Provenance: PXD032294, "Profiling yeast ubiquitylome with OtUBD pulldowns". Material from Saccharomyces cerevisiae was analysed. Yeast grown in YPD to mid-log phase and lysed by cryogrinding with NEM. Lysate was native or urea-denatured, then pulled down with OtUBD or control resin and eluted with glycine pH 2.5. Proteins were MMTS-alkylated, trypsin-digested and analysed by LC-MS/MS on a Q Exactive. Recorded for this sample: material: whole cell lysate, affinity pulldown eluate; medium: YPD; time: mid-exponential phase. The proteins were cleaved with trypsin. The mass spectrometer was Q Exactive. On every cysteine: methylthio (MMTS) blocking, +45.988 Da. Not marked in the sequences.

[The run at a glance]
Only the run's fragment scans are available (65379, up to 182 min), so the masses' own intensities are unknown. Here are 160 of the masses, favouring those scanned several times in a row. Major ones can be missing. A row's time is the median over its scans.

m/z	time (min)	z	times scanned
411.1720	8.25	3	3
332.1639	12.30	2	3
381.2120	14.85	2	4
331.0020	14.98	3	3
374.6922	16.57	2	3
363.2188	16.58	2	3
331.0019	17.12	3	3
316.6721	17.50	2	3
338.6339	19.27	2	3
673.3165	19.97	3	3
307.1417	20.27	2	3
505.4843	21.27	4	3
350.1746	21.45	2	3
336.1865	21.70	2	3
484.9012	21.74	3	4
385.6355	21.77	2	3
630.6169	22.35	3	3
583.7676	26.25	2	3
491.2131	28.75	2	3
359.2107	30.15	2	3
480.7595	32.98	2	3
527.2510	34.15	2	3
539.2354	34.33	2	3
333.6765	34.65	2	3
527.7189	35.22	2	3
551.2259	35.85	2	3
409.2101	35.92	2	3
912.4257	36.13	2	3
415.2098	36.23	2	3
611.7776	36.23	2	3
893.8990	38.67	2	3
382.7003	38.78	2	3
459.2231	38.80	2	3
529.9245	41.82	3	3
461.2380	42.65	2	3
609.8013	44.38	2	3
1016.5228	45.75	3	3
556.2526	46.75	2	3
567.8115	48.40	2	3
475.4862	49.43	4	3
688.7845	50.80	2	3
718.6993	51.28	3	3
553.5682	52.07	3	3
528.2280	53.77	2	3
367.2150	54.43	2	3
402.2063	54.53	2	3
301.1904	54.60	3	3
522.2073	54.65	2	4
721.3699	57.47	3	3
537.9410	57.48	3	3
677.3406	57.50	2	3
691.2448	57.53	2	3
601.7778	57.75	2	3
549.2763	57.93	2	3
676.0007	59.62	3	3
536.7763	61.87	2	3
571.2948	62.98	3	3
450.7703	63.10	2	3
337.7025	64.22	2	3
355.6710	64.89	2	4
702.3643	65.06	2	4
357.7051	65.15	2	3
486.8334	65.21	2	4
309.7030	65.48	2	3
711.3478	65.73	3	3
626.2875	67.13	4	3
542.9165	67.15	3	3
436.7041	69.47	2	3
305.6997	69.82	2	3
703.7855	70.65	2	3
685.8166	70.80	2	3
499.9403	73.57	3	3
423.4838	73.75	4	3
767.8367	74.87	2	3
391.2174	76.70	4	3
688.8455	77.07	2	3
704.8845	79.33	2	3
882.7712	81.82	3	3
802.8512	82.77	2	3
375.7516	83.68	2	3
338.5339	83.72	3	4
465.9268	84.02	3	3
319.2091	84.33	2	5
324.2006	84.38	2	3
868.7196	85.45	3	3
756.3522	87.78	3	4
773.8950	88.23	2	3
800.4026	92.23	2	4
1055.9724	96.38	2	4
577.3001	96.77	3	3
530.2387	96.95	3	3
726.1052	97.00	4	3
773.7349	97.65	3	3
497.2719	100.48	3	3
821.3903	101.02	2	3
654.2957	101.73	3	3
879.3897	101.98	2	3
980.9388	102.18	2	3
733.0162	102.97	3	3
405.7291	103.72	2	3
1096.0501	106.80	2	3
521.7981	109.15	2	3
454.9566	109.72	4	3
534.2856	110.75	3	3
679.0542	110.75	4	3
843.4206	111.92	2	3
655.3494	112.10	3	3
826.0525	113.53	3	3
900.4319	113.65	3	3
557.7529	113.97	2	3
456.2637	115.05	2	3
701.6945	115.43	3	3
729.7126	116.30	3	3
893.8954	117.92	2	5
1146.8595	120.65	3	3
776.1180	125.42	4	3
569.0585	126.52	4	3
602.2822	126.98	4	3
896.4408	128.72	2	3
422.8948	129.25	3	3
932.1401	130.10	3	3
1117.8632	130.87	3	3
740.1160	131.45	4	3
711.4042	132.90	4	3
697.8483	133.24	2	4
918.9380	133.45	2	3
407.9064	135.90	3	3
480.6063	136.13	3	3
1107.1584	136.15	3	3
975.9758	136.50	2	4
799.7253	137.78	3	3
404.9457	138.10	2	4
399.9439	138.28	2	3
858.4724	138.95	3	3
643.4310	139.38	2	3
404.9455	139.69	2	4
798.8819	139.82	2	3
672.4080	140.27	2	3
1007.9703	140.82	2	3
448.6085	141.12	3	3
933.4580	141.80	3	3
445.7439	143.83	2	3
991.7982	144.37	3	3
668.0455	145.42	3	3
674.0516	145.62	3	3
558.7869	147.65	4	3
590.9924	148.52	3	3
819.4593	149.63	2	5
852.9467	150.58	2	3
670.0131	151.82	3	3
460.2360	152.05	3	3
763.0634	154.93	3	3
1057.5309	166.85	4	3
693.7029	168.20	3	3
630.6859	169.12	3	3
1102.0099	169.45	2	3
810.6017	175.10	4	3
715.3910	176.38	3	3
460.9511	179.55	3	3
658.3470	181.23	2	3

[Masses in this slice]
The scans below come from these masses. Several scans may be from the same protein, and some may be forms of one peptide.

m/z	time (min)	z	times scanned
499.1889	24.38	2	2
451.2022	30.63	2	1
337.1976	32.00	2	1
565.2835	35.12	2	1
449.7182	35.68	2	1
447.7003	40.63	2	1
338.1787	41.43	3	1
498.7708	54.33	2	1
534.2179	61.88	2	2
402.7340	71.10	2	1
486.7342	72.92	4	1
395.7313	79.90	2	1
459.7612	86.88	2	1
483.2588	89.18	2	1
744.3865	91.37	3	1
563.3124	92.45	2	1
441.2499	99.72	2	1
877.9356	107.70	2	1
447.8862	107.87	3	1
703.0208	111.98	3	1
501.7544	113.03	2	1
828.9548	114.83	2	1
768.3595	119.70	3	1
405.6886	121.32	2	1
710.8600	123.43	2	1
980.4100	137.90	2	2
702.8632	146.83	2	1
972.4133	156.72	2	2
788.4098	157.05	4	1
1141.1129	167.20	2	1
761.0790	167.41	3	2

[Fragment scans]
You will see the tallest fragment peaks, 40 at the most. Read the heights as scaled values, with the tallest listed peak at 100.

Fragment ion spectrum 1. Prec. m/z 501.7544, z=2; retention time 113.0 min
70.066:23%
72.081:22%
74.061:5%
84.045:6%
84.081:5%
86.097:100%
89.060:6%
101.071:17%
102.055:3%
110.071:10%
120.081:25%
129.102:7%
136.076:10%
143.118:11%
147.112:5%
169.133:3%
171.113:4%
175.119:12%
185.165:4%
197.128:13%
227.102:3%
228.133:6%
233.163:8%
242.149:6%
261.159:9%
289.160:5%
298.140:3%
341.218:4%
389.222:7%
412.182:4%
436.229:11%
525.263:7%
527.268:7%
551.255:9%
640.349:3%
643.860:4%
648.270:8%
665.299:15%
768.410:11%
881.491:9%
Assignments: 175.119: y1 +R; 289.160: y2 +N; 436.229: y3 +F; 551.255: y4 +D; 665.299: y5 +N; 648.270: y5-17; 84.045: a1; 197.128: a2; 228.133: int LN; 341.218: int ILN; 86.097: immonium L/I; 101.071: immonium Q; 120.081: immonium F
Proposed sequence: [Gln->pyro-Glu]-QILNDFNR (very high)
From: Nucleolar GTP-binding protein 2 (NOG2, P53742)

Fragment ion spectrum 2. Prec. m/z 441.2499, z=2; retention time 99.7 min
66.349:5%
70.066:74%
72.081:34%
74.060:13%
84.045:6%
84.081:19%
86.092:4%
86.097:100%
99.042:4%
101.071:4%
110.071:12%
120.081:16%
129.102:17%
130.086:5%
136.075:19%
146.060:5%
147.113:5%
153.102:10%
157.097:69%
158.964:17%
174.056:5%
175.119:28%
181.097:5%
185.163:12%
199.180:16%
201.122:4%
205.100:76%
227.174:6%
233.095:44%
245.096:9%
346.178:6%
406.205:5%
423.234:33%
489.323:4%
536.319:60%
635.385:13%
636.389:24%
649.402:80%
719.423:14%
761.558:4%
Assignments: 175.119: y1 +R; 423.234: y3 +FT; 536.319: y4 +I; 649.402: y5 +I; 233.095: b2 +TM; 346.178: b3 +I; 406.205: y3-17; 74.060: a1; 205.100: a2; 199.180: int II-28; 227.174: int II; 86.097: immonium L/I; 120.081: immonium F
Proposed sequence: TMIIFTR (very high)
From: ATP-dependent rRNA helicase RRP3 (RRP3, P38712)

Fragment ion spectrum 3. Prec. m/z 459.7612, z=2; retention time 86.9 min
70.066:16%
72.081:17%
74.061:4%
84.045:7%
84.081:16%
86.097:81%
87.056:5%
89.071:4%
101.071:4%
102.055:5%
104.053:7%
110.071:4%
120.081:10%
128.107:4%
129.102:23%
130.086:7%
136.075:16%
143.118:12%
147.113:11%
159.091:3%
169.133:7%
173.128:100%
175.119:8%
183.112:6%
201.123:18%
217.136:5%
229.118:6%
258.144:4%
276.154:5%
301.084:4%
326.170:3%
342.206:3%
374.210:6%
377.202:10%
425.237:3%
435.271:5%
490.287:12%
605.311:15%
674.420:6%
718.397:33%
Assignments: 147.113: y1 +K; 276.154: y2 +E; 377.202: y3 +T; 490.287: y4 +L; 605.311: y5 +D; 718.397: y6 +I; 201.123: b2 +SI; 129.102: y1-18; 130.086: y1-17; 258.144: y2-18; 183.112: b2-18; 173.128: a2; 229.118: int ID; 74.061: immonium T; 84.045: immonium E-18; 84.081: immonium K-17; 86.097: immonium L/I; 102.055: immonium E
Proposed sequence: SIIDLTEK (very high)
From: Ubiquitin-like-specific protease 1 (ULP1, Q02724)

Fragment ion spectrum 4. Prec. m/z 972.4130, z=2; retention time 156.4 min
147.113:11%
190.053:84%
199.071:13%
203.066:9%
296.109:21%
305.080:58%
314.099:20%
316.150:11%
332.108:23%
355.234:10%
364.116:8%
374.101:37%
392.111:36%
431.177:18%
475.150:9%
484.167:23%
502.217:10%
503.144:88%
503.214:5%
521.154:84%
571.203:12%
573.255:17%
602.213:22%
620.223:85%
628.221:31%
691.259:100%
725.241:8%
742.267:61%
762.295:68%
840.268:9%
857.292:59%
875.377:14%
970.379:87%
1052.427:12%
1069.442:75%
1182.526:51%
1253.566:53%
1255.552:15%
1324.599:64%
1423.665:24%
Assignments: 147.113: y1 +K; 296.109: y2 +C; 484.167: y4 +GM; 571.203: y5 +S; 628.221: y6 +G; 742.267: y7 +N; 857.292: y8 +D; 970.379: y9 +I; 1069.442: y10 +V; 1182.526: y11 +L; 1253.566: y12 +A; 1324.599: y13 +A; 1423.665: y14 +V; 190.053: b1 +[Acetyl]-M[Oxidation]; 305.080: b2 +D; 392.111: b3 +S; 521.154: b4 +E; 620.223: b5 +V; 691.259: b6 +A; 762.295: b7 +A; 875.377: b8 +L; 725.241: y7-17; 840.268: y8-17; 1052.427: y10-17; 374.101: b3-18; 503.144: b4-18; 602.213: b5-18; 364.116: a3; 203.066: int DS; 314.099: int DSE-18; 316.150: int SEV; 332.108: int DSE; 355.234: int VAAL; 431.177: int DSEV
Proposed sequence: [Acetyl]-M[Oxidation]DSEVAALVIDNGSGMCK (very high)
From: Actin (ACT1, P60010)

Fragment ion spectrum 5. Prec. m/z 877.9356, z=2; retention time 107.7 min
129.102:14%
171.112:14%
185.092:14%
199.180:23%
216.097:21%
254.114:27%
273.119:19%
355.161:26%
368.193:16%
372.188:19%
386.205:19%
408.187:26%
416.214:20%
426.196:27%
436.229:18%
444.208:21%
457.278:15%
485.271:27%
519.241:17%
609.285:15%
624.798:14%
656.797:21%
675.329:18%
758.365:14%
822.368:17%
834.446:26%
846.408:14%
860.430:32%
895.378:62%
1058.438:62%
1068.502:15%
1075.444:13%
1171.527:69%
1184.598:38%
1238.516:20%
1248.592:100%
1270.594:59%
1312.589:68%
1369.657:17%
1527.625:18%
Assignments: 609.285: y5; 895.378: y8 +GND; 1058.438: y9 +Y; 1171.527: y10 +L; 1270.594: y11 +V; 1369.657: y12 +V; 171.112: b2 +LG; 386.205: b4 +SQ; 485.271: b5 +V; 129.102: y1-18; 444.208: y4-18; 368.193: b4-18; 457.278: a5; 273.119: int GSQ; 372.188: int GSQV
Proposed sequence: LGSQVVLYGNDFDEAK (high)
From: Threonine dehydratase, mitochondrial (ILV1, P00927)

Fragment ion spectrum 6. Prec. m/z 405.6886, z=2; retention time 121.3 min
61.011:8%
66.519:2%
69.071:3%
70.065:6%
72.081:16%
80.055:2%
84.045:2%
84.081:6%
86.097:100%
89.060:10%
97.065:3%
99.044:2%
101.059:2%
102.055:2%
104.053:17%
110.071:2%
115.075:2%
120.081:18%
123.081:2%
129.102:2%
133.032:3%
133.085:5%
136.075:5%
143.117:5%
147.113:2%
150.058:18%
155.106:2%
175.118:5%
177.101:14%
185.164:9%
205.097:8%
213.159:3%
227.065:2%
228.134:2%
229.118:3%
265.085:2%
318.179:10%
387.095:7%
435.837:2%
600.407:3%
Assignments: 150.058: y1 +M; 265.085: y2 +D; 205.097: b2 +GF; 318.179: b3 +I; 177.101: a2; 185.164: int IV-28; 213.159: int IV; 229.118: int VE; 72.081: immonium V; 84.045: immonium E-18; 86.097: immonium L/I; 102.055: immonium E; 104.053: immonium M; 120.081: immonium F
Proposed sequence: GFIVEDM (moderate)
From: Large ribosomal subunit protein uL6B (RPL9B, P51401), if the peptide is right

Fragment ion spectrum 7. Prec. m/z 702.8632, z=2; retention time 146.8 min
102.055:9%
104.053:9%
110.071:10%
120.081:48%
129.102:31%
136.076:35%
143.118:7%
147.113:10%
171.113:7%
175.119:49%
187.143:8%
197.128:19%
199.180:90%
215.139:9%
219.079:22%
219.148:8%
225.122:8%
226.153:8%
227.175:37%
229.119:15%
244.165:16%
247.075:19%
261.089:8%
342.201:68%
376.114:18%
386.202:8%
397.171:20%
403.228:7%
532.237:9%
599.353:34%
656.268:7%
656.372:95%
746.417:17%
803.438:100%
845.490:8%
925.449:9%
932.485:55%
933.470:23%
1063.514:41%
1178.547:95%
Assignments: 175.119: y1 +R; 403.228: y3 +LD; 599.353: y5 +PV; 656.372: y6 +G; 803.438: y7 +F; 932.485: y8 +E; 1063.514: y9 +M; 1178.547: y10 +D; 227.175: b2 +LL; 342.201: b3 +D; 386.202: y3-17; 199.180: a2; 197.128: int PV; 219.079: int DM-28; 229.119: int LD; 247.075: int DM; 261.089: int ME; 376.114: int DME; 102.055: immonium E; 104.053: immonium M; 120.081: immonium F
Proposed sequence: LLDMEFGPVLDR (very high)
From: ATP-dependent rRNA helicase RRP3 (RRP3, P38712)

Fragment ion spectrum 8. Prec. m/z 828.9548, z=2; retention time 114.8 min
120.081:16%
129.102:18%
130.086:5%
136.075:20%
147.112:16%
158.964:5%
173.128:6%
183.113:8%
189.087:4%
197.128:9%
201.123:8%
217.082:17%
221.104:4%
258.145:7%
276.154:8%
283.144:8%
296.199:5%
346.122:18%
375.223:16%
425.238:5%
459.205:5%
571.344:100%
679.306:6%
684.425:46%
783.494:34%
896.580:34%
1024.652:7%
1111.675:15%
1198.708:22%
Assignments: 147.112: y1 +K; 276.154: y2 +E; 375.223: y3 +V; 571.344: y5 +PV; 684.425: y6 +L; 783.494: y7 +V; 896.580: y8 +L; 1024.652: y9 +Q; 1111.675: y10 +S; 1198.708: y11 +S; 201.123: b2 +IS; 459.205: b4 +EE; 129.102: y1-18; 130.086: y1-17; 258.145: y2-18; 183.113: b2-18; 173.128: a2; 189.087: int SE-28; 197.128: int PV; 217.082: int SE; 296.199: int PVV; 346.122: int SEE; 425.238: int PVVE
Proposed sequence: ISEESSQLVLPVVEK (very high)
From: Probable serine/threonine-protein kinase HSL1 (HSL1, P34244)

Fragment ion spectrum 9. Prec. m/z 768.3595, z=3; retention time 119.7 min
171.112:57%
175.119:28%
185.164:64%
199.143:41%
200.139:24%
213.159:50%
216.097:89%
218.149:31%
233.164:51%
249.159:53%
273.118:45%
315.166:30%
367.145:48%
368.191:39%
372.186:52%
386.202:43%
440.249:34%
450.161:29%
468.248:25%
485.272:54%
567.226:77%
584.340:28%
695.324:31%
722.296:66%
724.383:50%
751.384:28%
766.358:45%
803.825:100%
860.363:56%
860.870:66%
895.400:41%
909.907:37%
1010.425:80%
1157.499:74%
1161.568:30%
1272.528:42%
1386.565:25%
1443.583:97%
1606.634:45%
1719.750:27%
Against scan 5, the neutral mass is about 548.20 Da heavier. Recurring here: that scan's b2, b4 and b5. Moved by the same mass: scan 5's y5 to 1157.499 (y10 here), y8 to 1443.583 (y13 here), y9 to 1606.634 (y14 here), y10 to 1719.750 (y15 here).
Assignments: 218.149: y2 +AK; 367.145: y3 +C; 567.226: y5 +AE; 695.324: y6 +K; 766.358: y7 +A; 895.400: y8 +E; 1010.425: y9 +D; 1157.499: y10 +F; 1272.528: y11 +D; 1386.565: y12 +N; 1443.583: y13 +G; 722.296: y13^2; 1606.634: y14 +Y; 803.825: y14^2; 1719.750: y15 +L; 860.363: y15^2; 909.907: y16^2 +V; 171.112: b2 +LG; 386.202: b4 +SQ; 485.272: b5 +V; 584.340: b6 +V; 200.139: y2-18; 368.191: b4-18; 468.248: b5-17; 185.164: int VL-28; 199.143: int VV; 213.159: int VL; 216.097: int SQ; 273.118: int GSQ; 315.166: int SQV; 372.186: int GSQV; 450.161: int YGND; 860.870: y15^2+i
Proposed sequence: LGSQVVLYGNDFDEAKAECAK (very high)
From: Threonine dehydratase, mitochondrial (ILV1, P00927)

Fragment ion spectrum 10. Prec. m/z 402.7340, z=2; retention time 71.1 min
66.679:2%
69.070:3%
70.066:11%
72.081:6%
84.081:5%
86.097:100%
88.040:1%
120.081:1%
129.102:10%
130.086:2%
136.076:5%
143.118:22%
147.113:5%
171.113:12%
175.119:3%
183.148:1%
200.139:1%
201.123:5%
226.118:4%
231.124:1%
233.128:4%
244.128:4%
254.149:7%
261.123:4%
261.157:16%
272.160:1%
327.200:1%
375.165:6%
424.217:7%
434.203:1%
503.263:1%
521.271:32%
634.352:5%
Assignments: 147.113: y1 +K; 261.157: y2 +N; 424.217: y3 +Y; 521.271: y4 +P; 634.352: y5 +I; 171.113: b2 +GL; 129.102: y1-18; 130.086: y1-17; 244.128: y2-17; 503.263: y4-18; 143.118: a2; 233.128: int PY-28; 261.123: int PY; 375.165: int PYN; 70.066: immonium P; 84.081: immonium K-17; 86.097: immonium L/I; 136.076: immonium Y
Proposed sequence: GLIPYNK (very high)
From: Elongation factor 1-gamma 2 (TEF4, P36008)

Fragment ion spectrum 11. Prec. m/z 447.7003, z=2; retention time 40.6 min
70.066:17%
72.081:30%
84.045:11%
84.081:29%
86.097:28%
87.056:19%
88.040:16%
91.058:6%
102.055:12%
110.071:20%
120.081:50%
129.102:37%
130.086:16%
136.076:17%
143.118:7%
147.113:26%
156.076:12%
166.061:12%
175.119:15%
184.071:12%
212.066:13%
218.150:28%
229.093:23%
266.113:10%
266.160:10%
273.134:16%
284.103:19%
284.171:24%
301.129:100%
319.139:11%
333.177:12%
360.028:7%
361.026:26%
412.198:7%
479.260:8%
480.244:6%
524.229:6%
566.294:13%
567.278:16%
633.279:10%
Assignments: 175.119: y1 +R; 633.279: y5; 72.081: immonium V; 84.045: immonium E-18; 87.056: immonium N; 88.040: immonium D; 102.055: immonium E; 120.081: immonium F
Proposed sequence: FNDDVER (high)
From: Probable serine/threonine-protein kinase HSL1 (HSL1, P34244)

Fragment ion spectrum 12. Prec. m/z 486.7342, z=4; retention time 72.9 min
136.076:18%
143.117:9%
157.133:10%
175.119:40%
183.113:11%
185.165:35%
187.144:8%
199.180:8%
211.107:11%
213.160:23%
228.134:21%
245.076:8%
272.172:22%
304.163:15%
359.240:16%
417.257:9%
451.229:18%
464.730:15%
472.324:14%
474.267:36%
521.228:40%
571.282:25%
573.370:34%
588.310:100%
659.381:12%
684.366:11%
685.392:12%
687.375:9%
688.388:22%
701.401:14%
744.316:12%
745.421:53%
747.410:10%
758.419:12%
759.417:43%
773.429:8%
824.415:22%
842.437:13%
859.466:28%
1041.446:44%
Assignments: 175.119: y1 +R; 304.163: y2 +E; 474.267: y4 +GL; 588.310: y5 +N; 1041.446: b9; 521.228: b9^2; 571.282: y5-17; 684.366: y6-17
Proposed sequence: KIHDTSDEDMAINGLER (high)
From: Inorganic phosphate transporter PHO84 (PHO84, P25297)

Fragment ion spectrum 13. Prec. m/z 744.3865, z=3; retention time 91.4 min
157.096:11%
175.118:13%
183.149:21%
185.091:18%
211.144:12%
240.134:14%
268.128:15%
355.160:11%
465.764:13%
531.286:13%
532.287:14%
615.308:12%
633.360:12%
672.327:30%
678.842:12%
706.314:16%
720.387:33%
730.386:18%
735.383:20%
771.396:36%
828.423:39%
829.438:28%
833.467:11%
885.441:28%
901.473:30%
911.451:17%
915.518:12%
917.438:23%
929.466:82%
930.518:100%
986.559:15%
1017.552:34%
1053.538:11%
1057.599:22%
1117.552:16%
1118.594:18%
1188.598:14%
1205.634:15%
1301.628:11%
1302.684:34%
Assignments: 633.360: y6; 720.387: y7 +S; 833.467: y8 +I; 930.518: y9 +P; 465.764: y9^2; 1017.552: y10 +S; 1118.594: y11 +T; 1205.634: y12 +S; 1302.684: y13 +P; 615.308: b5; 672.327: b6 +G; 771.396: b7 +V; 828.423: b8 +G; 929.466: b9 +T; 1301.628: b13; 1188.598: y12-17; 911.451: b9-18; 901.473: a9; 157.096: int GV; 183.149: int PI-28; 185.091: int PS; 211.144: int PI
Proposed sequence: RIESEGVGTPSTSPISSLASQK (very high)
From: Ubiquitin-like-specific protease 1 (ULP1, Q02724)

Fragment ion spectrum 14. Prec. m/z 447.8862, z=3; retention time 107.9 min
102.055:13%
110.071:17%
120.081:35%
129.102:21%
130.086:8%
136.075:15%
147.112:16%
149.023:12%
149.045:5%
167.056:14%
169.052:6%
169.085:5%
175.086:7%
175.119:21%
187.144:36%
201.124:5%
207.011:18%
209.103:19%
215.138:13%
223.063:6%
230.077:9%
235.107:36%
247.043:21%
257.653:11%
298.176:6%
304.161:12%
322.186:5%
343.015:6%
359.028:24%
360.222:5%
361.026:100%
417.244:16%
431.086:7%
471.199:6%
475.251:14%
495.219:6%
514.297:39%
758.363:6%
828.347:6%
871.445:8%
Assignments: 175.119: y1 +R; 304.161: y2 +E; 417.244: y3 +L; 514.297: y4 +P; 257.653: y4^2; 758.363: y6 +ED; 871.445: y7 +I; 471.199: b4; 828.347: b7 +IED; 235.107: a2; 322.186: int AHI; 495.219: int HIED; 102.055: immonium E; 110.071: immonium H; 120.081: immonium F
Proposed sequence: DFAHIEDPLER (very high)
From: Inorganic phosphate transporter PHO84 (PHO84, P25297)

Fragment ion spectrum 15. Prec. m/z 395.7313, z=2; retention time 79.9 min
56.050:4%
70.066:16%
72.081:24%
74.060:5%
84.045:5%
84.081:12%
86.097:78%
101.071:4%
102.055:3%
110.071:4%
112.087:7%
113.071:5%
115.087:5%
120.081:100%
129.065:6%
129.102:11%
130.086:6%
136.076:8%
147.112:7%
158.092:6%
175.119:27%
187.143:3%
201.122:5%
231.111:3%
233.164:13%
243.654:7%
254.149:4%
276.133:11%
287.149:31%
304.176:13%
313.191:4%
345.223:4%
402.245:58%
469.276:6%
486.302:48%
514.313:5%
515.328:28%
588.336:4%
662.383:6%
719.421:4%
Assignments: 175.119: y1 +R; 345.223: y3 +GI; 402.245: y4 +G; 515.328: y5 +I; 719.421: y7 +GF; 129.065: b2 +AG; 276.133: b3 +F; 158.092: y1-17; 101.071: a2; 86.097: immonium L/I; 112.087: immonium R-17; 120.081: immonium F
Proposed sequence: AGFIGGIR (very high)
From: Ubiquitin-like-specific protease 1 (ULP1, Q02724)

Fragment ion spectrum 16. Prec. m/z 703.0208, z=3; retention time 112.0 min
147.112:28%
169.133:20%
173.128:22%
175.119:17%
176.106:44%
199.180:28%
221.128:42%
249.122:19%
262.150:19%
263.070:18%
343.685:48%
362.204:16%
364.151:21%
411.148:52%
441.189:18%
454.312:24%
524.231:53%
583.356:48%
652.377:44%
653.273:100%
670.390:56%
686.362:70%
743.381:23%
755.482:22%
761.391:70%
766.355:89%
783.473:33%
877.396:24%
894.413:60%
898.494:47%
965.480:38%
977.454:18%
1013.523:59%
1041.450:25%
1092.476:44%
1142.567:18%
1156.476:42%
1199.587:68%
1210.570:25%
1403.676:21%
Assignments: 147.112: y1 +K; 761.391: y6; 965.480: y8 +GF; 454.312: b4; 583.356: b5 +E; 670.390: b6 +S; 783.473: b7 +I; 898.494: b8 +D; 1013.523: b9 +D; 1142.567: b10 +E; 1199.587: b11 +G; 1403.676: b13 +FG; 652.377: b6-18
Proposed sequence: RLALESIDDEGFGW[Oxidation]QQVK (moderate)
From: Inorganic phosphate transporter PHO84 (PHO84, P25297), if the peptide is right

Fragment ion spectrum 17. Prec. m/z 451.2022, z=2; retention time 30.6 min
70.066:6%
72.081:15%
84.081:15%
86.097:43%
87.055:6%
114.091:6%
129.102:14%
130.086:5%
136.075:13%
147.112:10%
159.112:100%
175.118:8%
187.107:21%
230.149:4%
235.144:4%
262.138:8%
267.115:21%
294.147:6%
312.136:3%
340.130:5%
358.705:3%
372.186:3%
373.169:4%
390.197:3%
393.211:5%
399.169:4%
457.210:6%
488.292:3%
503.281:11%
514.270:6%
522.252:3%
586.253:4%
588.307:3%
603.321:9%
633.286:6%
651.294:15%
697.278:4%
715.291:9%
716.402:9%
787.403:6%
Assignments: 147.112: y1 +K; 294.147: y2 +M[Oxidation]; 457.210: y3 +Y; 586.253: y4 +E; 715.291: y5 +E; 187.107: b2 +SV; 129.102: y1-18; 130.086: y1-17; 230.149: y2-64; 393.211: y3-64; 522.252: y4-64; 651.294: y5-64; 697.278: y5-18; 399.169: y6-17^2; 159.112: a2; 72.081: immonium V; 84.081: immonium K-17; 136.075: immonium Y
Proposed sequence: SVEEYM[Oxidation]K (very high)
From: Nucleolar GTP-binding protein 2 (NOG2, P53742)

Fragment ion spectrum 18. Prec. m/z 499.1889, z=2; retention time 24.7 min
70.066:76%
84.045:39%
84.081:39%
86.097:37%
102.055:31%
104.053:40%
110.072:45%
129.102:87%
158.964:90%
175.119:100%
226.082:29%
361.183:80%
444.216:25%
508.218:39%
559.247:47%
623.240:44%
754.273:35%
Assignments: 175.119: y1 +R; 361.183: y3 +GE; 508.218: y4 +M[Oxidation]; 623.240: y5 +D; 559.247: y5-64; 226.082: b2-18; 102.055: a1; 84.045: immonium E-18; 104.053: immonium M
Proposed sequence: ENMDM[Oxidation]GER (very high)
From: ATP-dependent rRNA helicase RRP3 (RRP3, P38712)

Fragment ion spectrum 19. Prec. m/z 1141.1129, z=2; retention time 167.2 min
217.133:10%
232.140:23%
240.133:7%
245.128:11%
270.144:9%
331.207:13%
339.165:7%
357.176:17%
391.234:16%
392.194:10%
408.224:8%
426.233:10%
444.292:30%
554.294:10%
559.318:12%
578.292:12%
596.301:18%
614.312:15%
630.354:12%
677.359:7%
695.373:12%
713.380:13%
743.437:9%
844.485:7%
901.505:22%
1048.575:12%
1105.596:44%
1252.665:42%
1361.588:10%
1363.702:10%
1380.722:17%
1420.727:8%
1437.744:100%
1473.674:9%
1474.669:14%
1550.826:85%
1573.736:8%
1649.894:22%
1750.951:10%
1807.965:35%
Assignments: 232.140: y2 +GR; 331.207: y3 +V; 444.292: y4 +I; 559.318: y5 +D; 630.354: y6 +A; 743.437: y7 +L; 1048.575: y10 +FGT; 1105.596: y11 +G; 1252.665: y12 +F; 1550.826: y15 +IGQ; 1649.894: y16 +V; 1750.951: y17 +T; 1807.965: y18 +G; 1380.722: b14; 1437.744: b15 +G; 270.144: b3-18; 357.176: b4-18; 614.312: b7-18; 713.380: b8-18
Proposed sequence: VSTSVGTVIGQFGFGTLADIVGR (very high)
From: Inorganic phosphate transporter PHO84 (PHO84, P25297)

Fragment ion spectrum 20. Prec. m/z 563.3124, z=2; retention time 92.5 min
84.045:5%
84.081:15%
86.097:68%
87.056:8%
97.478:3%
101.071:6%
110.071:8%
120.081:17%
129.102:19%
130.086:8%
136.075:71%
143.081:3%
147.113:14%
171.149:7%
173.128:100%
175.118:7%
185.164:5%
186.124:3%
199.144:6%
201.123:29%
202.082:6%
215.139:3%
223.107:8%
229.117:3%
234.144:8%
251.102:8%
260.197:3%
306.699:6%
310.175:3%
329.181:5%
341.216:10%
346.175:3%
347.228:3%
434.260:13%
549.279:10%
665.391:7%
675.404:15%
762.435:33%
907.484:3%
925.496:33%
Assignments: 147.113: y1 +K; 234.144: y2 +S; 347.228: y3 +I; 434.260: y4 +S; 675.404: y6 +LQ; 762.435: y7 +S; 925.496: y8 +Y; 201.123: b2 +SL; 129.102: y1-18; 130.086: y1-17; 907.484: y8-18; 346.175: b3-18; 173.128: a2; 223.107: int YS-28; 251.102: int YS; 329.181: int SLQ; 84.045: immonium Q-17; 84.081: immonium K-17; 86.097: immonium L/I; 101.071: immonium Q; 136.075: immonium Y
Proposed sequence: SLYSLQSISK (very high)
From: Probable serine/threonine-protein kinase HSL1 (HSL1, P34244)

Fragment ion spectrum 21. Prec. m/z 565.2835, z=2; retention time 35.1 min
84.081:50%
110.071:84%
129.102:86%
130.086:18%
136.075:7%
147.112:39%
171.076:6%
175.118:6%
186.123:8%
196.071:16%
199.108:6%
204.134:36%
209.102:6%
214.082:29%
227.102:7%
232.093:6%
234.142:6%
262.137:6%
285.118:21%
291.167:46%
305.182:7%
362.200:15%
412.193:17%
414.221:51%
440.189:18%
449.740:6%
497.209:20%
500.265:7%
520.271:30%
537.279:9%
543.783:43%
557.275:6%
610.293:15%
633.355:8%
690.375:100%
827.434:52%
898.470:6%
Assignments: 147.112: y1 +K; 204.134: y2 +G; 291.167: y3 +S; 362.200: y4 +A; 520.271: y6 +SA; 633.355: y7 +I; 690.375: y8 +G; 827.434: y9 +H; 414.221: y9^2; 898.470: y10 +A; 449.740: y10^2; 500.265: y11^2 +T; 232.093: b2 +[Carbamyl]-ST; 440.189: b4 +AH; 497.209: b5 +G; 610.293: b6 +I; 129.102: y1-18; 130.086: y1-17; 186.123: y2-18; 214.082: b2-18; 285.118: b3-18; 412.193: a4; 209.102: int AH; 84.081: immonium K-17; 110.071: immonium H
Proposed sequence: [Carbamyl]-STAHGISAASGK (high)
From: Inorganic phosphate transporter PHO84 (PHO84, P25297)

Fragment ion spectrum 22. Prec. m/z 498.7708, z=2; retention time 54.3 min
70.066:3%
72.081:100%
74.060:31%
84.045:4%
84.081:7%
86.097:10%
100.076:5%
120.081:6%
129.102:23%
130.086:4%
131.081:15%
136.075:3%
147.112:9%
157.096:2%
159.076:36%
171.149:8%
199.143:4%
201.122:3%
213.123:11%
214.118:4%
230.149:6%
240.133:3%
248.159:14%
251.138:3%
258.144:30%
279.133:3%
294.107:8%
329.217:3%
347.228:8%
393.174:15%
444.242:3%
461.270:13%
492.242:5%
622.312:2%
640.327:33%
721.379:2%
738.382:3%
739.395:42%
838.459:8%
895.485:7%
Assignments: 147.112: y1 +K; 838.459: y7; 159.076: b2 +SA; 393.174: b4 +AY; 721.379: b7 +ISK; 129.102: y1-18; 130.086: y1-17; 258.144: y2-18; 131.081: a2; 329.217: int ISK; 84.045: immonium E-18; 84.081: immonium K-17; 86.097: immonium L/I; 136.075: immonium Y
Proposed sequence: SAAYISKEK (low)
From: Probable serine/threonine-protein kinase HSL1 (HSL1, P34244), if the peptide is right

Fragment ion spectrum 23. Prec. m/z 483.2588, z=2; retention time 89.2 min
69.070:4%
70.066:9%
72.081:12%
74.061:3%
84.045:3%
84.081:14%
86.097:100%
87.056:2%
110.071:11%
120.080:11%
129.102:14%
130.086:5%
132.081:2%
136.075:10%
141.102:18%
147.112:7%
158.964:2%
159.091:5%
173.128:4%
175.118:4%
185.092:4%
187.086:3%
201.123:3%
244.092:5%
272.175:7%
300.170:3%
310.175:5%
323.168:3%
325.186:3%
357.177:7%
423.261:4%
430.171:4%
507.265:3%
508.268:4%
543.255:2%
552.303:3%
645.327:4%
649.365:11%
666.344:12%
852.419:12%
Assignments: 147.112: y1 +K; 310.175: y2 +Y; 423.261: y3 +L; 552.303: y4 +E; 666.344: y5 +N; 852.419: y6 +W; 300.170: b2 +IW; 543.255: b4 +NE; 129.102: y1-18; 130.086: y1-17; 272.175: a2; 244.092: int NE; 357.177: int NEL; 430.171: int WNE; 84.045: immonium E-18; 84.081: immonium K-17; 86.097: immonium L/I; 87.056: immonium N; 136.075: immonium Y; 159.091: immonium W
Proposed sequence: IWNELYK (very high)
From: Nucleolar GTP-binding protein 2 (NOG2, P53742)

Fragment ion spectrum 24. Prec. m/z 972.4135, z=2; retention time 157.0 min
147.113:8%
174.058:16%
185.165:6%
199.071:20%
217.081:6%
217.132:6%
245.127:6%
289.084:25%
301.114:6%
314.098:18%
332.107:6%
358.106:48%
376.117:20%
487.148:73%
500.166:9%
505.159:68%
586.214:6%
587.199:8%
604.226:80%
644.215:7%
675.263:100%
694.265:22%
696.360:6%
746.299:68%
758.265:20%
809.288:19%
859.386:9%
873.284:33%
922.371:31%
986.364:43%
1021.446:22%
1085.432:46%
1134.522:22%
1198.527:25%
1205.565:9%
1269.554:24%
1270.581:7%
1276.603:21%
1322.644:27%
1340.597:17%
Assignments: 147.113: y1 +K; 500.166: y4 +GM[Oxidation]C; 587.199: y5 +S; 644.215: y6 +G; 758.265: y7 +N; 873.284: y8 +D; 986.364: y9 +I; 1085.432: y10 +V; 1198.527: y11 +L; 1269.554: y12 +A; 1340.597: y13 +A; 174.058: b1 +[Acetyl]-M; 289.084: b2 +D; 376.117: b3 +S; 505.159: b4 +E; 604.226: b5 +V; 675.263: b6 +A; 746.299: b7 +A; 859.386: b8 +L; 694.265: y7-64; 809.288: y8-64; 922.371: y9-64; 1021.446: y10-64; 1134.522: y11-64; 1205.565: y12-64; 1276.603: y13-64; 358.106: b3-18; 487.148: b4-18; 586.214: b5-18; 199.071: int SE-18; 217.081: int SE; 314.098: int DSE-18; 332.107: int DSE
Proposed sequence: [Acetyl]-MDSEVAALVIDNGSGM[Oxidation]CK (very high)
From: Actin (ACT1, P60010)

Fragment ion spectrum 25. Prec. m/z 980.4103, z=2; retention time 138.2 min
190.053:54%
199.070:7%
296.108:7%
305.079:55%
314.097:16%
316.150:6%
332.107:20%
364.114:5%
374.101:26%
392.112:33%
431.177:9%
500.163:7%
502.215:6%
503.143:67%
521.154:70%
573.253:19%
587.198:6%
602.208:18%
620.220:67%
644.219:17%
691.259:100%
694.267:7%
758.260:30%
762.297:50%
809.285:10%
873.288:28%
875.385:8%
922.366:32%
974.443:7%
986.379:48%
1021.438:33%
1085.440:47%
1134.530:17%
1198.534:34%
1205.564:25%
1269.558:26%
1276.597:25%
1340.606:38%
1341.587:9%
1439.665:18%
Compared with scan 24, this peptide measures about 15.99 Da heavier. Shared peaks include scan 24's y6, y7, y8, y9, y10, y11, y12 and y13. Shifted by that mass: scan 24's b1 to 190.053, b2 to 305.079, b3 to 392.112, b4 to 521.154, b5 to 620.220.
Assignments: 296.108: y2 +CK; 500.163: y4 +GM[Oxidation]; 587.198: y5 +S; 644.219: y6 +G; 758.260: y7 +N; 873.288: y8 +D; 986.379: y9 +I; 1085.440: y10 +V; 1198.534: y11 +L; 1269.558: y12 +A; 1340.606: y13 +A; 1439.665: y14 +V; 190.053: b1 +[Acetyl]-M[Oxidation]; 305.079: b2 +D; 392.112: b3 +S; 521.154: b4 +E; 620.220: b5 +V; 691.259: b6 +A; 762.297: b7 +A; 875.385: b8 +L; 974.443: b9 +V; 694.267: y7-64; 809.285: y8-64; 1021.438: y10-64; 1134.530: y11-64; 1205.564: y12-64; 1276.597: y13-64; 374.101: b3-18; 503.143: b4-18; 602.208: b5-18; 364.114: a3; 314.097: int DSE-18; 316.150: int SEV; 332.107: int DSE; 431.177: int DSEV
Proposed sequence: [Acetyl]-M[Oxidation]DSEVAALVIDNGSGM[Oxidation]CK (very high)
From: Actin (ACT1, P60010)

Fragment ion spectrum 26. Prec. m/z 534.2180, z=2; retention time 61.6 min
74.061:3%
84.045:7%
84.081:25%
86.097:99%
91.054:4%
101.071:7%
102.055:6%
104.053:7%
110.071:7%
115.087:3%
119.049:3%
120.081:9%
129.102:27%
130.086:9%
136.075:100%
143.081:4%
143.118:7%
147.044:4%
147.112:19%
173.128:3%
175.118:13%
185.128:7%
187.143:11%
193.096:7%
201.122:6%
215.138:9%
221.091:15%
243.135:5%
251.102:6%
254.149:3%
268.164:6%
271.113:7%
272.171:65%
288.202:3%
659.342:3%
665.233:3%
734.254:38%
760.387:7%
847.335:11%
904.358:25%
Assignments: -
Proposed sequence: unidentified

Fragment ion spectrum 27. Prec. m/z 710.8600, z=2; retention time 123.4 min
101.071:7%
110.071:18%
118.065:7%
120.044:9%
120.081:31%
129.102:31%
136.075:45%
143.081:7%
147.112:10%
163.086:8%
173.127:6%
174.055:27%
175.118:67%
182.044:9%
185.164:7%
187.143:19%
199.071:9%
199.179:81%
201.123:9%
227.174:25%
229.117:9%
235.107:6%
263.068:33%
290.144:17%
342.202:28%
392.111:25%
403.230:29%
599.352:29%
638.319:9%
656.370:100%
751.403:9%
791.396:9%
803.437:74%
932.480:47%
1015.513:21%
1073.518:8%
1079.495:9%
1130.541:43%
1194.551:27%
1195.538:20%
Against scan 7, the neutral mass is about 15.99 Da heavier. Recurring here: scan 7's b2, b3, y1, y3, y5, y6, y7 and y8. Shifted by that mass: scan 7's y10 to 1194.551.
Assignments: 175.118: y1 +R; 290.144: y2 +D; 403.230: y3 +L; 599.352: y5 +PV; 656.370: y6 +G; 803.437: y7 +F; 932.480: y8 +E; 1194.551: y10 +DM[Oxidation]; 227.174: b2 +LL; 342.202: b3 +D; 1015.513: y9-64; 1130.541: y10-64; 199.179: a2; 201.123: int LD-28; 229.117: int LD; 263.068: int DM[Oxidation]; 392.111: int DM[Oxidation]E; 120.081: immonium F
Proposed sequence: LLDM[Oxidation]EFGPVLDR (very high)
From: ATP-dependent rRNA helicase RRP3 (RRP3, P38712)

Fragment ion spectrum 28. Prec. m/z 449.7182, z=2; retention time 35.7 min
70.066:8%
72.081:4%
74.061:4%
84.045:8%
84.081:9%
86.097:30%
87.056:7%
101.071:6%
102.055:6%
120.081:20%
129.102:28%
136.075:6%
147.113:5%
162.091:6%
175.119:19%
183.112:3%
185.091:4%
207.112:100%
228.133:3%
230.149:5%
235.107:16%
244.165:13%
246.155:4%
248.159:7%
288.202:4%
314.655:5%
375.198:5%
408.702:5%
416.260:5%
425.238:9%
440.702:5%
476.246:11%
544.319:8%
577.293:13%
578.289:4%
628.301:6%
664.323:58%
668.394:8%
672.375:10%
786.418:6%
Assignments: 175.119: y1 +R; 375.198: y3 +AE; 476.246: y4 +T; 577.293: y5 +T; 664.323: y6 +S; 235.107: b2 +SF; 207.112: a2; 74.061: immonium T; 84.045: immonium E-18; 102.055: immonium E; 120.081: immonium F
Proposed sequence: SFSTTAER (very high)
From: Actin (ACT1, P60010)

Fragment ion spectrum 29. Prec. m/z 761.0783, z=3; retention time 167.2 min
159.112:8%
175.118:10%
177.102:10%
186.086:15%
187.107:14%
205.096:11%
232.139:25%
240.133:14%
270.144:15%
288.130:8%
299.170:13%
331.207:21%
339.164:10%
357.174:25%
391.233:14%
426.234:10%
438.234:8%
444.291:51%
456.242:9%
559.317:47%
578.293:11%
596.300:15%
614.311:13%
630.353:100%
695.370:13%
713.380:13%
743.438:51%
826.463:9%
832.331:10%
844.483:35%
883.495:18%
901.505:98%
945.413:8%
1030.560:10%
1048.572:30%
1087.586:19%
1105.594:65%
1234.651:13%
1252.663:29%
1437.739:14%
Same neutral mass as scan 19, in a different charge state and at about the same time. Recurring here: scan 19's y3, y4, y5, y6, y7, y10, y11 and y12.
Assignments: 175.118: y1 +R; 232.139: y2 +G; 331.207: y3 +V; 444.291: y4 +I; 559.317: y5 +D; 630.353: y6 +A; 743.438: y7 +L; 1048.572: y10 +FGT; 1105.594: y11 +G; 1252.663: y12 +F; 187.107: b2 +VS; 1437.739: b15; 1030.560: y10-18; 1087.586: y11-18; 1234.651: y12-18; 270.144: b3-18; 357.174: b4-18; 456.242: b5-18; 614.311: b7-18; 713.380: b8-18; 826.463: b9-18; 159.112: a2; 177.102: int FG-28; 186.086: int GQ; 205.096: int FG; 299.170: int IGQ
Proposed sequence: VSTSVGTVIGQFGFGTLADIVGR (very high)
From: Inorganic phosphate transporter PHO84 (PHO84, P25297)

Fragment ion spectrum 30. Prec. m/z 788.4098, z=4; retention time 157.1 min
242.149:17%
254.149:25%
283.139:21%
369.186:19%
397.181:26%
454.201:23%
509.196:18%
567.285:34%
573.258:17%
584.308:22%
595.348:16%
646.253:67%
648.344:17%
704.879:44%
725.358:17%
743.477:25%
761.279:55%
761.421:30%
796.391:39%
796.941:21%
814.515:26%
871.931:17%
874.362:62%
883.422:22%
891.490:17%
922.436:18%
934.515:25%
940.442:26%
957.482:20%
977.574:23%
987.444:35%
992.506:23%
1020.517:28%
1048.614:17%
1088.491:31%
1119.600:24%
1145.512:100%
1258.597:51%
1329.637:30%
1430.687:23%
Assignments: 509.196: y4; 646.253: y5 +H; 761.279: y6 +D; 874.362: y7 +I; 987.444: y8 +L; 1088.491: y9 +T; 1145.512: y10 +G; 573.258: y10^2; 1258.597: y11 +L; 1329.637: y12 +A; 1430.687: y13 +T; 871.931: y16^2 +IAQ; 992.506: y19^2 +GAI; 397.181: b4; 454.201: b5 +G; 567.285: b6 +I; 725.358: b8 +SA; 796.391: b9 +A; 883.422: b10 +S; 940.442: b11 +G; 584.308: b13^2 +KV; 648.344: b15^2 +GA; 704.879: b16^2 +I; 761.421: b17^2 +I; 796.941: b18^2 +A; 922.436: b11-18; 369.186: a4; 242.149: int GAI
Proposed sequence: STAHGISAASGKVGAIIAQTALGTLIDHNCAR (very high)
From: Inorganic phosphate transporter PHO84 (PHO84, P25297)

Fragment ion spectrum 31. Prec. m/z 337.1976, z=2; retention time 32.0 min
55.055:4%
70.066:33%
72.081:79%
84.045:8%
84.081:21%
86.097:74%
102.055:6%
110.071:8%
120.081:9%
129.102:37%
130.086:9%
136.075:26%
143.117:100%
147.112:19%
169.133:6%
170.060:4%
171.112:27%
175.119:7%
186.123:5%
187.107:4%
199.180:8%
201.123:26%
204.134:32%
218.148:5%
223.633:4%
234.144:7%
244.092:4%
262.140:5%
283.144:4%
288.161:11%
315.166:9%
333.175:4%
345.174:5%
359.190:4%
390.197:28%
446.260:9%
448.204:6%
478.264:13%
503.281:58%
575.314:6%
Assignments: 147.112: y1 +K; 204.134: y2 +G; 333.175: y3 +E; 390.197: y4 +G; 503.281: y5 +L; 171.112: b2 +AV; 129.102: y1-18; 130.086: y1-17; 186.123: y2-18; 187.107: y2-17; 315.166: y3-18; 143.117: a2; 244.092: int GEG; 72.081: immonium V; 84.045: immonium E-18; 84.081: immonium K-17; 86.097: immonium L/I; 102.055: immonium E
Proposed sequence: AVLGEGK (very high)
From: Threonine dehydratase, mitochondrial (ILV1, P00927)

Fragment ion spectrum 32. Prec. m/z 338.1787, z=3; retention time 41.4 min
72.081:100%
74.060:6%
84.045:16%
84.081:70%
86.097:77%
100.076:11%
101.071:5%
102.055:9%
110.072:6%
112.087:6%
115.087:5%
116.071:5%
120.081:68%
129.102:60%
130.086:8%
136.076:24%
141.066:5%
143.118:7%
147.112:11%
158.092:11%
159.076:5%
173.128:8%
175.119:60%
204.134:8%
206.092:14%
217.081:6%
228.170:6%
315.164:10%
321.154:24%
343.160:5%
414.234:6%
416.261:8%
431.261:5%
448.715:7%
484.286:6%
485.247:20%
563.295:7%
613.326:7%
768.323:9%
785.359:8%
Assignments: 175.119: y1 +R; 485.247: y3 +FY; 785.359: y6 +GEN; 228.170: b2 +VK; 414.234: b4 +GE; 158.092: y1-17; 321.154: y2-17; 768.323: y6-17; 448.715: y7-17^2; 315.164: int KGE; 72.081: immonium V; 84.045: immonium E-18; 84.081: immonium K-17; 102.055: immonium E; 112.087: immonium R-17; 120.081: immonium F; 136.076: immonium Y
Proposed sequence: VKGENFYR (very high)
From: Nucleolar GTP-binding protein 2 (NOG2, P53742)

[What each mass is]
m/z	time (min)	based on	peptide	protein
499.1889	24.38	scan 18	ENMDM[Oxidation]GER	RRP3
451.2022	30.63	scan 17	SVEEYM[Oxidation]K	NOG2
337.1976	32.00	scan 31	AVLGEGK	ILV1
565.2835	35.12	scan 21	[Carbamyl]-STAHGISAASGK	PHO84
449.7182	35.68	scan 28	SFSTTAER	ACT1
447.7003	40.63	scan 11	FNDDVER	HSL1
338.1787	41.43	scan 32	VKGENFYR	NOG2
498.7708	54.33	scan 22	SAAYISKEK (uncertain)	HSL1, if the peptide is right
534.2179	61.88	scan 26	no label	-
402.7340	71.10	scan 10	GLIPYNK	TEF4
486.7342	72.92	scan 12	KIHDTSDEDMAINGLER	PHO84
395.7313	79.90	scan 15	AGFIGGIR	ULP1
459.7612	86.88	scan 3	SIIDLTEK	ULP1
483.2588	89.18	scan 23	IWNELYK	NOG2
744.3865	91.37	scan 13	RIESEGVGTPSTSPISSLASQK	ULP1
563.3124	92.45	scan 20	SLYSLQSISK	HSL1
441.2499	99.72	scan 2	TMIIFTR	RRP3
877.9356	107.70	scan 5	LGSQVVLYGNDFDEAK	ILV1
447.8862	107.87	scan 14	DFAHIEDPLER	PHO84
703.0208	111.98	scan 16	RLALESIDDEGFGW[Oxidation]QQVK (uncertain)	PHO84, if the peptide is right
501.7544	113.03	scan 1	[Gln->pyro-Glu]-QILNDFNR	NOG2
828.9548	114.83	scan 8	ISEESSQLVLPVVEK	HSL1
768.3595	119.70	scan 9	LGSQVVLYGNDFDEAKAECAK	ILV1
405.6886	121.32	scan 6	GFIVEDM (uncertain)	RPL9B, if the peptide is right
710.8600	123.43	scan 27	LLDM[Oxidation]EFGPVLDR	RRP3
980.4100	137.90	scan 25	[Acetyl]-M[Oxidation]DSEVAALVIDNGSGM[Oxidation]CK	ACT1
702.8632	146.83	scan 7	LLDMEFGPVLDR	RRP3
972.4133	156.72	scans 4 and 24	[Acetyl]-M[Oxidation]DSEVAALVIDNGSGMCK	ACT1
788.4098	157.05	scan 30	STAHGISAASGKVGAIIAQTALGTLIDHNCAR	PHO84
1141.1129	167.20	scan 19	VSTSVGTVIGQFGFGTLADIVGR	PHO84
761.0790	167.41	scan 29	VSTSVGTVIGQFGFGTLADIVGR	PHO84

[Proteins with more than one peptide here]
- Scans 1, 17, 23 and 32: 4 peptides of Nucleolar GTP-binding protein 2 (NOG2, P53742). These scans cover residues 24-31, 211-217, 241-247 and 452-459 of its 486 residues.
- Scans 2, 7, 18 and 27: 3 peptides of ATP-dependent rRNA helicase RRP3 (RRP3, P38712). These scans cover residues 236-247, 323-329 and 494-501 of its 501 residues.
- Scans 3, 13 and 15: 3 peptides of Ubiquitin-like-specific protease 1 (ULP1, Q02724). These scans cover residues 87-94, 171-192 and 308-315 of its 621 residues.
- Scans 4, 24, 25 and 28: 2 peptides of Actin (ACT1, P60010). These scans cover residues 1-18 and 199-206 of its 375 residues.
- Scans 5, 9 and 31: 3 peptides of Threonine dehydratase, mitochondrial (ILV1, P00927). These scans cover residues 171-191 and 385-391 of its 576 residues.
- Scans 8, 11 and 20: 3 peptides of Probable serine/threonine-protein kinase HSL1 (HSL1, P34244). These scans cover residues 674-683, 1324-1338 and 1504-1510 of its 1518 residues. Scan 22 may belong here too.
- Scans 12, 14, 19, 21, 29 and 30: 5 peptides of Inorganic phosphate transporter PHO84 (PHO84, P25297). These scans cover residues 35-45, 109-131, 298-314 and 481-512 of its 587 residues. Scan 16 may belong here too.